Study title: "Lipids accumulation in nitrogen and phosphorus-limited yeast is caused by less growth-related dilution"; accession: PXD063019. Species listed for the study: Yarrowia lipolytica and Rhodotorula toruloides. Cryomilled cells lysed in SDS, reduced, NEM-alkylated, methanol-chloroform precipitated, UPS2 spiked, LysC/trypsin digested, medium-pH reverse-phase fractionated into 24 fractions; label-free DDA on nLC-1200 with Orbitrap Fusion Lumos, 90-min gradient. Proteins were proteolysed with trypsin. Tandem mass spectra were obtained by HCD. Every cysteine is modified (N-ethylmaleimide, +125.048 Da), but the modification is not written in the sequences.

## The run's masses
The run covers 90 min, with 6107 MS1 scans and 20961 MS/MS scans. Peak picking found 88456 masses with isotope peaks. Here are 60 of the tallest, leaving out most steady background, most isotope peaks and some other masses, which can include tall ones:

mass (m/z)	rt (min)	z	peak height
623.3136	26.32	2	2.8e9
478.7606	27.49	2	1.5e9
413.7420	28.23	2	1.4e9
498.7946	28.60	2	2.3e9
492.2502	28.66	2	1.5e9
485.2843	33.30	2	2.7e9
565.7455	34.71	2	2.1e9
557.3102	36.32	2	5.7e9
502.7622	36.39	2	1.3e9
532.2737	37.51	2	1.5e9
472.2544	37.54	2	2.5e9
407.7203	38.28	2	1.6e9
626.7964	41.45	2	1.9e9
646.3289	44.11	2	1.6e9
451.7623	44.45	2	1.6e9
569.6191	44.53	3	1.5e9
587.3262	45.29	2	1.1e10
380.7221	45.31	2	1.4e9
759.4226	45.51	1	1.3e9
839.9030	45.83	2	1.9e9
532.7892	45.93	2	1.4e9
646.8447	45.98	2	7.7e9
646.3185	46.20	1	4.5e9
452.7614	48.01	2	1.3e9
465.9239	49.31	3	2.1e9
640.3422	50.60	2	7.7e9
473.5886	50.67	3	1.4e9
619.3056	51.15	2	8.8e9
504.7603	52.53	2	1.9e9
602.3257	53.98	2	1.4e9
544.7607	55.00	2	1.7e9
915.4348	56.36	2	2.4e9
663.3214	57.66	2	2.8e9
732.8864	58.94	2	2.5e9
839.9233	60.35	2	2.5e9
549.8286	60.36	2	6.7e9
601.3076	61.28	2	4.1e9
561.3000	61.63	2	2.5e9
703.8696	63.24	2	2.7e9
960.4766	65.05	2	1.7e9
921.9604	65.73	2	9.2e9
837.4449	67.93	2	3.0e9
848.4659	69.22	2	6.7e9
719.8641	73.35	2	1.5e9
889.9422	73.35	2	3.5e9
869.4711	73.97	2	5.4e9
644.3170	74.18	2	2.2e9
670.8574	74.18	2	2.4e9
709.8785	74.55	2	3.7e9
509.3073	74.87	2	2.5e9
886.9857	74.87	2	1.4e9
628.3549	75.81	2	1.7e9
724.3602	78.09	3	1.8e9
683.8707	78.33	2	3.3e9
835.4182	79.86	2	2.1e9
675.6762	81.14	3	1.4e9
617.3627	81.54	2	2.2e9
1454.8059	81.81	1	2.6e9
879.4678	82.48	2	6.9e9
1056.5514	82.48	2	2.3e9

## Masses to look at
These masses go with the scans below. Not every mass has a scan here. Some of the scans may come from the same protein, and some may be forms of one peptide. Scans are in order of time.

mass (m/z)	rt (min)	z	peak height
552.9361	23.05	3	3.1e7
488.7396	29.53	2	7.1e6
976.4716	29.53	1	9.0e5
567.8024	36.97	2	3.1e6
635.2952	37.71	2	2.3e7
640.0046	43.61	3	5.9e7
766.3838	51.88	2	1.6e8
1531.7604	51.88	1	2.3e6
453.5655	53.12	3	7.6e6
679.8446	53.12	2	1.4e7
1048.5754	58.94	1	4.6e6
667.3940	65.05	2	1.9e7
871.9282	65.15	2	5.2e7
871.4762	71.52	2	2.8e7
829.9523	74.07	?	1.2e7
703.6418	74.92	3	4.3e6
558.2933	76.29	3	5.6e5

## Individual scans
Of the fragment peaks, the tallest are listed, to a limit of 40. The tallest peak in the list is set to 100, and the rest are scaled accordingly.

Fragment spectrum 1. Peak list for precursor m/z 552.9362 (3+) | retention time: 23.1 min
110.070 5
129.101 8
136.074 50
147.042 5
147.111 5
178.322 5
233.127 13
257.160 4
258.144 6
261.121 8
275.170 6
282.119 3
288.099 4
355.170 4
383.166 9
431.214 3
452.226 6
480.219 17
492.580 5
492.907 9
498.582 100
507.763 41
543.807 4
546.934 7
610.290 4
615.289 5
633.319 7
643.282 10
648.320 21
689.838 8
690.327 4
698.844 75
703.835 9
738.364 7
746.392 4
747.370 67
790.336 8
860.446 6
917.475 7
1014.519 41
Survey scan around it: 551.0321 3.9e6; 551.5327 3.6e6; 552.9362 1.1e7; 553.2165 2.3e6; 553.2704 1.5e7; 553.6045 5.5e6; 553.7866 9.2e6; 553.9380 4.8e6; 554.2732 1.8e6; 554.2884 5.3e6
Rank 1: YPTSGHPGNLTQEQK (0.99)
From: Sec14-like protein (Rt10032_c07g3282, A0A511KH67)
Explained peaks: {"y14^3": 498.58, "y13^2": 698.84, "y14^2": 747.37, "Y immonium": 136.07, "y9^2": 507.76, "y9": 1014.52, "y12^2": 648.32, "internal-PTSGH": 480.22, "a2": 233.13, "b6": 643.28, "internal-TSGH": 383.17, "y1-18": 129.10, "b2": 261.12, "y13-18^2": 689.84, "parent-18^3": 546.93, "y5": 633.32, "y8": 917.48, "y14-18^2": 738.36, "y2-17": 258.14, "y7": 860.45, "y2": 275.17, "a6": 615.29, "y1": 147.11, "H immonium": 110.07, "y13-17^2": 690.33, "y2-18": 257.16, "internal-SGH": 282.12}

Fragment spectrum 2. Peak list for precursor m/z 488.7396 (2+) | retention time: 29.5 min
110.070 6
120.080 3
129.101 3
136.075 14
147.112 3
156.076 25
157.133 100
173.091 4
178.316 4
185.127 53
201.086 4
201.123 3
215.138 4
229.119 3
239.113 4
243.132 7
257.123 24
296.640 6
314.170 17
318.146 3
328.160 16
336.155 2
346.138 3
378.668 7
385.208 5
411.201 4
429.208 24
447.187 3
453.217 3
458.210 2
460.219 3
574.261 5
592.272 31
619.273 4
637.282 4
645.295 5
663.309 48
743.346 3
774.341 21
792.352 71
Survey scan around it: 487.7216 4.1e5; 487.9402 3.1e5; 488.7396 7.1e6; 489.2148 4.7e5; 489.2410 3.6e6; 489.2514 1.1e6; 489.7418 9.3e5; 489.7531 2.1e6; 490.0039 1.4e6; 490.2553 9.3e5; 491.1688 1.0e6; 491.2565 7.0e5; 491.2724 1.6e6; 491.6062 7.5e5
Rank 1: ALEAYTATH (0.99)
From: Large ribosomal subunit protein mL45 (FGENESH: predicted gene_3.263, A0A0K3CFH2)
Explained peaks: {"a2": 157.13, "y7": 792.35, "b2": 185.13, "y6": 663.31, "y5": 592.27, "y1": 156.08, "y2": 257.12, "y4": 429.21, "y7-18": 774.34, "b3": 314.17, "y3": 328.16, "Y immonium": 136.08, "internal-LE": 243.13, "H immonium": 110.07, "y5^2": 296.64, "b4": 385.21, "y5-18": 574.26, "y6-18": 645.30, "internal-EA": 201.09, "y2-18": 239.11, "y4-18": 411.20, "internal-LE-28": 215.14, "internal-TA": 173.09, "internal-AYT-18": 318.15, "y8^2": 453.22, "internal-AYT": 336.16}

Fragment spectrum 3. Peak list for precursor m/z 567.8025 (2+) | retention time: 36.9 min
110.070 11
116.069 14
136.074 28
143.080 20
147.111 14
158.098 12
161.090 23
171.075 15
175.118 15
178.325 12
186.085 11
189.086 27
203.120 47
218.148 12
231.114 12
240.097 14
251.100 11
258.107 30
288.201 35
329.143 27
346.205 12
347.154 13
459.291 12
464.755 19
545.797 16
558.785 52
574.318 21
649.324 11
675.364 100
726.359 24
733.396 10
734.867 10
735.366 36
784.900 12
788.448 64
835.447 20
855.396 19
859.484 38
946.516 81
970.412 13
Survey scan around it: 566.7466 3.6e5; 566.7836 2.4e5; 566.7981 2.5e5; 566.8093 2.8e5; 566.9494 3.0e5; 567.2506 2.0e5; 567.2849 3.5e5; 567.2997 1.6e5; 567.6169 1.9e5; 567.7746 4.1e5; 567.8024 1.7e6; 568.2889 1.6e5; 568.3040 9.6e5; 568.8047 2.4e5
Rank 1: STSALTDIQAK (0.99)
From: BY PROTMAP: gi|342321662|gb|EGU13594.1| putative Ribosomal large subunit assembly and maintenance-related protein [Rhodotorula glutinis ATCC 204091] (FGENESH: predicted gene_3.648, A0A0K3CGQ4)
Explained peaks: {"y6": 675.36, "y9": 946.52, "y7": 788.45, "y8": 859.48, "b3-18": 258.11, "b2": 189.09, "b4-18": 329.14, "a2": 161.09, "y5": 574.32, "y9-18^2": 464.76, "b2-18": 171.08, "y1": 147.11, "b4": 347.15, "y2": 218.15, "y3": 346.21, "y4": 459.29}

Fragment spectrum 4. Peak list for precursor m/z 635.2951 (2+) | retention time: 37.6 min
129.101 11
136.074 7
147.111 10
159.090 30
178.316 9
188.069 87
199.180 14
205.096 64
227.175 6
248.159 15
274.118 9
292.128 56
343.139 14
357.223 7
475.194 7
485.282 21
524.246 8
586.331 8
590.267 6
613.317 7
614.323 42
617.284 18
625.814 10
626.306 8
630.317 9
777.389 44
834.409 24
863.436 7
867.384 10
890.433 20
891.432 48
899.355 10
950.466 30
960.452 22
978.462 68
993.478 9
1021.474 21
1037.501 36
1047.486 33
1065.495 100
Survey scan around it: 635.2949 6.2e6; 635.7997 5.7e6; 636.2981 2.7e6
Rank 1: TRVQEYGGSSW (0.99)
From: Peptidase S9, prolyl oligopeptidase (FGENESH: predicted gene_3.39, A0A0K3CAQ3)
Explained peaks: {"b10": 1065.50, "b9": 978.46, "y1": 205.10, "y2": 292.13, "b8": 891.43, "b6": 777.39, "b5": 614.32, "a10": 1037.50, "b10-18": 1047.49, "W immonium": 159.09, "a9": 950.47, "b7": 834.41, "b9-18": 960.45, "b4": 485.28, "y2-18": 274.12, "a5": 586.33, "b10-18^2": 524.25, "y5-18": 475.19, "a8": 863.44, "Y immonium": 136.07, "b3": 357.22}

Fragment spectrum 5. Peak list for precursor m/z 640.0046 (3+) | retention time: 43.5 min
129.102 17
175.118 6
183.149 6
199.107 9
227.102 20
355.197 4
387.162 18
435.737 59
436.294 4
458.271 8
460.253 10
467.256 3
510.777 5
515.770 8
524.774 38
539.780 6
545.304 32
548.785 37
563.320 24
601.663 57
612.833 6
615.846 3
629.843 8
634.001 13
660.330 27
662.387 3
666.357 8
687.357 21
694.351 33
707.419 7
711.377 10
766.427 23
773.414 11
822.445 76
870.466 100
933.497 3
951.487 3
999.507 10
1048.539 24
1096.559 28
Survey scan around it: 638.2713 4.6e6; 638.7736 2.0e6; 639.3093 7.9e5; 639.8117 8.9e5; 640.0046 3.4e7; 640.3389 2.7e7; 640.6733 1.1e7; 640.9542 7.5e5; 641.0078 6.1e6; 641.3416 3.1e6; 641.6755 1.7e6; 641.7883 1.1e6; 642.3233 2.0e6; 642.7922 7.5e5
Rank 1: DDRPPLKPEPLDSPSVR (0.90); DDRPLPKPEPLDSPSVR (0.05)
The evidence is split between these peptides.
From: RSC complex subunit Rsc9 (AAT19DRAFT_14188, A0A2T0AB17)
Explained peaks for the first candidate: {"y8": 870.47, "b7": 822.45, "y8^2": 435.74, "y16^3": 601.66, "b9^2": 524.77, "y10^2": 548.79, "b6": 694.35, "y5": 545.30, "y10": 1096.56, "y6": 660.33, "b9": 1048.54, "y15^3": 563.32, "y14^2": 766.43, "b12^2": 687.36, "internal-PE": 227.10, "b3": 387.16, "parent-18^3": 634.00, "y7": 773.41, "y9": 999.51, "b8^2": 460.25, "internal-PE-28": 199.11, "a6": 666.36, "y4": 458.27, "b11^2": 629.84, "b9-18^2": 515.77, "y1": 175.12, "y10-18^2": 539.78, "y11^2": 612.83, "internal-PPLK": 436.29, "internal-KPE": 355.20, "internal-PPLKPE": 662.39}

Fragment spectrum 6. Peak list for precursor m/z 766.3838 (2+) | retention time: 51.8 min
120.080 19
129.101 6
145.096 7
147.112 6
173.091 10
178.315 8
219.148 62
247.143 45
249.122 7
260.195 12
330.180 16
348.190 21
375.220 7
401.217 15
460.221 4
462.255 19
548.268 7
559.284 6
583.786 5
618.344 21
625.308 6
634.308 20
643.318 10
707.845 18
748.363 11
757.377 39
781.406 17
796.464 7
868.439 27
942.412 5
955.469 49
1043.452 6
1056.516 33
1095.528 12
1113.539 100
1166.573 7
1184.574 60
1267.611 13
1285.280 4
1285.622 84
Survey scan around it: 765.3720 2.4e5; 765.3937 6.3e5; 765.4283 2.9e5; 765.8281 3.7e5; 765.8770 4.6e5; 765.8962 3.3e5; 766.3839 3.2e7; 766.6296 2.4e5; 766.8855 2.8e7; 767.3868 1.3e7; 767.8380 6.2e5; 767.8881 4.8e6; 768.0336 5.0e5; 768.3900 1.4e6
Rank 1: VFTAGTSSYGVSDLK (0.99)
From: Peptidase S9, prolyl oligopeptidase (FGENESH: predicted gene_3.39, A0A0K3CAQ3)
Explained peaks: {"y11": 1113.54, "y13": 1285.62, "a2": 219.15, "y12": 1184.57, "y9": 955.47, "b2": 247.14, "parent-18^2": 757.38, "y10": 1056.52, "y8": 868.44, "b3": 348.19, "y6": 618.34, "y13-18^2": 634.31, "F immonium": 120.08, "y4": 462.26, "y14-18^2": 707.85, "y7": 781.41, "b3-18": 330.18, "b4-18": 401.22, "y13-18": 1267.61, "y2": 260.20, "y11-18": 1095.53, "y13^2": 643.32, "internal-TA": 173.09, "internal-FT": 249.12, "internal-TA-28": 145.10, "y12-18": 1166.57, "y11-18^2": 548.27, "y3": 375.22, "y1": 147.11, "b6-18": 559.28, "y1-18": 129.10, "y12-18^2": 583.79}

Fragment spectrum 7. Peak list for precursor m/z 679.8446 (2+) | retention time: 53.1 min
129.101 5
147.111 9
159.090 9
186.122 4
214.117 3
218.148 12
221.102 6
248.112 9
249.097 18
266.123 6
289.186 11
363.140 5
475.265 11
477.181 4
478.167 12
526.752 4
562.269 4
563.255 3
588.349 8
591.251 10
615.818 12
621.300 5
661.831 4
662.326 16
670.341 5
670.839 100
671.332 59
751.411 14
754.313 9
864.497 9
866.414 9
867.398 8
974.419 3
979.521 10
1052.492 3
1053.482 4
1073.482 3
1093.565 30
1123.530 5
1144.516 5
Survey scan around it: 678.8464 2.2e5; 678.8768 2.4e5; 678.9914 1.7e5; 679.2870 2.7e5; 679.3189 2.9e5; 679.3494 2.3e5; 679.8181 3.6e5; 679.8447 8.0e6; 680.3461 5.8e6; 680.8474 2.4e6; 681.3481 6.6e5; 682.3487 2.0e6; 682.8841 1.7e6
Rank 1: QHNDLYLWAAK (0.99)
From: BY PROTMAP: gi|342321662|gb|EGU13594.1| putative Ribosomal large subunit assembly and maintenance-related protein [Rhodotorula glutinis ATCC 204091] (FGENESH: predicted gene_3.648, A0A0K3CGQ4)
Explained peaks: {"parent-18^2": 670.84, "parent-17^2": 671.33, "y9": 1093.57, "b2-17": 249.10, "y6": 751.41, "y10^2": 615.82, "b4-17": 478.17, "y2": 218.15, "y3": 289.19, "y4": 475.27, "b5-17": 591.25, "y8": 979.52, "y7": 864.50, "b2-18": 248.11, "y1": 147.11, "b6-17": 754.31, "b7-18": 866.41, "W immonium": 159.09, "b7-17": 867.40, "y5": 588.35, "b2": 266.12, "y1-18": 129.10, "b9-18": 1123.53, "b3-17": 363.14, "b9-18^2": 562.27, "b4-18": 477.18, "b8-18^2": 526.75, "b8-17": 1053.48, "b8-18": 1052.49}

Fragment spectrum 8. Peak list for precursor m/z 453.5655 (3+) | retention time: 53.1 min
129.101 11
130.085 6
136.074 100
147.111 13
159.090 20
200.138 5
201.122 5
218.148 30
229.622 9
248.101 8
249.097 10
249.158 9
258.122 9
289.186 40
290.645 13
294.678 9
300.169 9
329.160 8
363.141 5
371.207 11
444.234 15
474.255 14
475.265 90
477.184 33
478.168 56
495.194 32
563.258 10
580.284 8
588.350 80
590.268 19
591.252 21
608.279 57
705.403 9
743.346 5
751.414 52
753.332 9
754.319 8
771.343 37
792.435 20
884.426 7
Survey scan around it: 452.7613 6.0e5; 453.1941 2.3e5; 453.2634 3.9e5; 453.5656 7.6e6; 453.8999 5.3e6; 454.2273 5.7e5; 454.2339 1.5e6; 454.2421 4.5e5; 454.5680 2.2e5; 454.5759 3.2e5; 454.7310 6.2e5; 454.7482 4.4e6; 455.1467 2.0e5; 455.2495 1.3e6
Same neutral mass as scan 7, in a different charge state and at about the same time. The peaks in common include that scan's y1, y2, y3, y4, y5 and y6.
Rank 1: QHNDLYLWAAK (0.99)
From: BY PROTMAP: gi|342321662|gb|EGU13594.1| putative Ribosomal large subunit assembly and maintenance-related protein [Rhodotorula glutinis ATCC 204091] (FGENESH: predicted gene_3.648, A0A0K3CGQ4)
Explained peaks: {"Y immonium": 136.07, "y4": 475.27, "y5": 588.35, "b5": 608.28, "b4-17": 478.17, "y6": 751.41, "y3": 289.19, "b6": 771.34, "b4-18": 477.18, "b4": 495.19, "y2": 218.15, "b5-17": 591.25, "W immonium": 159.09, "b5-18": 590.27, "y1": 147.11, "internal-LWA": 371.21, "y1-18": 129.10, "b2-17": 249.10, "y5^2": 294.68, "internal-LW": 300.17, "y4-17^2": 229.62, "internal-WA": 258.12, "b6-18": 753.33, "b4^2": 248.10, "a5": 580.28, "b6-17": 754.32, "internal-WAA": 329.16, "b7": 884.43, "y1-17": 130.09, "y2-18": 200.14, "b3-17": 363.14, "y2-17": 201.12, "a6": 743.35}

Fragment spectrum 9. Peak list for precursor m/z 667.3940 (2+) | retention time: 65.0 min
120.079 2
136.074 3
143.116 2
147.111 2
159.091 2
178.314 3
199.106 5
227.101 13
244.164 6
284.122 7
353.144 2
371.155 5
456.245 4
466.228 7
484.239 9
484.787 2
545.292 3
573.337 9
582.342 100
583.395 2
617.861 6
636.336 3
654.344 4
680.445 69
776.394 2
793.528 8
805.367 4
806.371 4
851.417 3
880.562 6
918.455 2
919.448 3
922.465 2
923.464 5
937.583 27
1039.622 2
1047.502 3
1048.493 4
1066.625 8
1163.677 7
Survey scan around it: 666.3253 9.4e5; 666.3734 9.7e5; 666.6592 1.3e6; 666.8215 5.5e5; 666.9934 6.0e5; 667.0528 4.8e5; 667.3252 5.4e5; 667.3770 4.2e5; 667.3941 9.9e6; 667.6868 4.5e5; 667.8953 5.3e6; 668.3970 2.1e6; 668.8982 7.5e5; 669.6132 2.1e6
Rank 1: VAPEGSLPPLVVR (0.99)
From: Peptidase S9, prolyl oligopeptidase (FGENESH: predicted gene_3.39, A0A0K3CAQ3)
Explained peaks: {"y11^2": 582.34, "y6": 680.45, "y9": 937.58, "internal-PE": 227.10, "y11-18^2": 573.34, "internal-PEGSL": 484.24, "y7": 793.53, "y10": 1066.63, "y11": 1163.68, "internal-PEG": 284.12, "y8": 880.56, "y12^2": 617.86, "internal-PE-28": 199.11, "internal-PEGS": 371.16, "b7": 654.34, "b7-18": 636.34, "y5": 583.40, "a2": 143.12}

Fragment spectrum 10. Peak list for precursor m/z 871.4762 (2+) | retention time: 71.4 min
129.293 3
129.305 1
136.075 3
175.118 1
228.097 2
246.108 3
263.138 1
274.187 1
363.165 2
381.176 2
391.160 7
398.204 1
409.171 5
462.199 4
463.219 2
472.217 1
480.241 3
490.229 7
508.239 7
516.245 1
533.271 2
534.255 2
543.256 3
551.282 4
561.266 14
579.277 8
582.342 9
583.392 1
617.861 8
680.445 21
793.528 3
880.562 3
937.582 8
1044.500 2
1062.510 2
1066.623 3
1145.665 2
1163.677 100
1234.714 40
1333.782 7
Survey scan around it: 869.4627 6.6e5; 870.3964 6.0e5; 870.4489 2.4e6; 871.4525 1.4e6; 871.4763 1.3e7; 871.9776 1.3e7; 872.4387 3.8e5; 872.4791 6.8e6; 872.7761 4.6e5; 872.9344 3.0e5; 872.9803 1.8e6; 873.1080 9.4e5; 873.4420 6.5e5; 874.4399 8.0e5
Compared with scan 9, the neutral mass is about 408.16 Da heavier. Shared peaks include that scan's y6, y7, y8, y9, y10, y11, y11^2 and y12^2. Moved by the same mass: scan 9's b7 to 1062.51 (b11 here).
Rank 1: SGTYVAPEGSLPPLVVR (0.99)
From: Peptidase S9, prolyl oligopeptidase (FGENESH: predicted gene_3.39, A0A0K3CAQ3)
Explained peaks: {"y11": 1163.68, "y12": 1234.71, "y6": 680.45, "b6-18": 561.27, "y11^2": 582.34, "y12^2": 617.86, "y9": 937.58, "b6": 579.28, "b5": 508.24, "y13": 1333.78, "b4-18": 391.16, "b5-18": 490.23, "b4": 409.17, "a6": 551.28, "a5": 480.24, "Y immonium": 136.08, "b3": 246.11, "y8": 880.56, "y10": 1066.62, "y7": 793.53, "a4": 381.18, "b11-18": 1044.50, "b3-18": 228.10, "b11": 1062.51, "y11-18": 1145.67, "y2": 274.19, "internal-YV": 263.14, "y5": 583.39, "y1": 175.12}

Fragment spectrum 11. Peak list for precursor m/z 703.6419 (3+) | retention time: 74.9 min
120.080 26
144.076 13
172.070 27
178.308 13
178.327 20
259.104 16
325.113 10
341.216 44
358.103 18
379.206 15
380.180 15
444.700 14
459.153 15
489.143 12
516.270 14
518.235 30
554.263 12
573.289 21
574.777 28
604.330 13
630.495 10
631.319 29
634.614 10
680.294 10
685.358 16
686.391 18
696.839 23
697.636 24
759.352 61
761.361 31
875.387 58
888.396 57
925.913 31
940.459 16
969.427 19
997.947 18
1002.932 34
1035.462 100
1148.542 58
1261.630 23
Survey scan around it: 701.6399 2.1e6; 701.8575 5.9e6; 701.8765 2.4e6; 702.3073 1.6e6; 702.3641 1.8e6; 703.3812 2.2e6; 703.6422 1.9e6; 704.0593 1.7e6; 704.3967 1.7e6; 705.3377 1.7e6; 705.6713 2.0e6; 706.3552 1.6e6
Rank 1: NGSTCEMLLFEGEGHGFR (0.60); NGSTCEMILFEGEGHGFR (0.35)
Mass alone cannot separate the I and L versions.
From: Peptidase S9, prolyl oligopeptidase (FGENESH: predicted gene_3.39, A0A0K3CAQ3)
Explained peaks for the first candidate: {"y9": 1035.46, "y7": 759.35, "y14^2": 875.39, "y10": 1148.54, "y8": 888.40, "y13^2": 761.36, "y15^2": 925.91, "y9^2": 518.24, "y11^2": 631.32, "y10^2": 574.78, "b2": 172.07, "F immonium": 120.08, "parent-18^3": 697.64, "y12^2": 696.84, "y11": 1261.63, "y5": 573.29, "y16^2": 969.43, "y17^2": 997.95, "internal-CE": 358.10, "b3": 259.10, "y3": 379.21, "internal-TCE": 459.15, "y7^2": 380.18, "y8^2": 444.70, "y4": 516.27, "a2": 144.08, "internal-CEM": 489.14}

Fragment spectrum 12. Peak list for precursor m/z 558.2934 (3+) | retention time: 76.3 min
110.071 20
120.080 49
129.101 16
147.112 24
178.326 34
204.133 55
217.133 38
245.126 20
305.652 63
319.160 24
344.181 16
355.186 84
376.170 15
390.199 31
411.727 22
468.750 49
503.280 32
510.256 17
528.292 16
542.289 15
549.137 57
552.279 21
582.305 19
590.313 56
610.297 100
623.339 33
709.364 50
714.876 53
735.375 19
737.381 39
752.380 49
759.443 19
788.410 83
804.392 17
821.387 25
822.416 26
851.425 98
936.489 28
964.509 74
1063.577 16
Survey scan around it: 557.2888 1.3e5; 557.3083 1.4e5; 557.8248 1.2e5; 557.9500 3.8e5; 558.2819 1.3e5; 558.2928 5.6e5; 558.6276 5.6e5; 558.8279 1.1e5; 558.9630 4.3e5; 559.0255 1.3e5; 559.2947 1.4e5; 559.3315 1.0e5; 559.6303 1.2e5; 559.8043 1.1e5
Rank 1: PFIDHVINFSIADGK (0.99)
From: BY PROTMAP: gi|342321662|gb|EGU13594.1| putative Ribosomal large subunit assembly and maintenance-related protein [Rhodotorula glutinis ATCC 204091] (FGENESH: predicted gene_3.648, A0A0K3CGQ4)
Explained peaks: {"b5": 610.30, "y8": 851.43, "b6^2": 355.19, "y14^2": 788.41, "y9": 964.51, "b5^2": 305.65, "y6": 590.31, "y2": 204.13, "y13^2": 714.88, "b6": 709.36, "F immonium": 120.08, "b8^2": 468.75, "y7": 737.38, "a2": 217.13, "y5": 503.28, "y4": 390.20, "b8": 936.49, "y3": 319.16, "y1": 147.11, "b7^2": 411.73, "H immonium": 110.07, "b2": 245.13, "b13^2": 735.38, "a5": 582.31, "y10": 1063.58, "y1-18": 129.10, "b9^2": 542.29}

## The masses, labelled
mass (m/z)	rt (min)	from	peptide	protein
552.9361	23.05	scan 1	YPTSGHPGNLTQEQK	Sec14-like protein (A0A511KH67)
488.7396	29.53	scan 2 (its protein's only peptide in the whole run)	ALEAYTATH	Large ribosomal subunit protein mL45 (A0A0K3CFH2) (rests on one peptide)
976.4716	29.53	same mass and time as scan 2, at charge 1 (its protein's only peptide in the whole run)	ALEAYTATH	Large ribosomal subunit protein mL45 (A0A0K3CFH2) (rests on one peptide)
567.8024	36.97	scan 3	STSALTDIQAK	BY PROTMAP: gi|342321662|gb|EGU13594.1| putative Ribosomal large subunit assembly and maintenance-related protein [Rhodotorula glutinis ATCC 204091] (A0A0K3CGQ4)
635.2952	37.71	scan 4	TRVQEYGGSSW	Peptidase S9, prolyl oligopeptidase (A0A0K3CAQ3)
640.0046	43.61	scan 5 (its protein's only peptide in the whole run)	DDRPPLKPEPLDSPSVR	RSC complex subunit Rsc9 (A0A2T0AB17) (rests on one peptide)
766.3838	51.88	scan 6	VFTAGTSSYGVSDLK	Peptidase S9, prolyl oligopeptidase (A0A0K3CAQ3)
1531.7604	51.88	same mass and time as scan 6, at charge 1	VFTAGTSSYGVSDLK	Peptidase S9, prolyl oligopeptidase (A0A0K3CAQ3)
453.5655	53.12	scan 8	QHNDLYLWAAK	BY PROTMAP: gi|342321662|gb|EGU13594.1| putative Ribosomal large subunit assembly and maintenance-related protein [Rhodotorula glutinis ATCC 204091] (A0A0K3CGQ4)
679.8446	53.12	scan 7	QHNDLYLWAAK	BY PROTMAP: gi|342321662|gb|EGU13594.1| putative Ribosomal large subunit assembly and maintenance-related protein [Rhodotorula glutinis ATCC 204091] (A0A0K3CGQ4)
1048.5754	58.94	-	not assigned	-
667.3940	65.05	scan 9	VAPEGSLPPLVVR	Peptidase S9, prolyl oligopeptidase (A0A0K3CAQ3)
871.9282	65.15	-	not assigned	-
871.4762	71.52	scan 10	SGTYVAPEGSLPPLVVR	Peptidase S9, prolyl oligopeptidase (A0A0K3CAQ3)
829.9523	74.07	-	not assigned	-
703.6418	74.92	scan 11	NGSTCEMLLFEGEGHGFR (I or L uncertain)	Peptidase S9, prolyl oligopeptidase (A0A0K3CAQ3)
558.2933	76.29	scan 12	PFIDHVINFSIADGK	BY PROTMAP: gi|342321662|gb|EGU13594.1| putative Ribosomal large subunit assembly and maintenance-related protein [Rhodotorula glutinis ATCC 204091] (A0A0K3CGQ4)

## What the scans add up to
- Scans 3, 7, 8 and 12: 3 peptides of BY PROTMAP: gi|342321662|gb|EGU13594.1| putative Ribosomal large subunit assembly and maintenance-related protein [Rhodotorula glutinis ATCC 204091] (FGENESH: predicted gene_3.648, A0A0K3CGQ4). These scans cover residues 100-110, 178-192 and 215-225 of its 319 residues.
- Scans 4, 6, 9, 10 and 11: 5 peptides of Peptidase S9, prolyl oligopeptidase (FGENESH: predicted gene_3.39, A0A0K3CAQ3). These scans cover residues 78-88, 426-442, 539-553 and 611-628 of its 654 residues.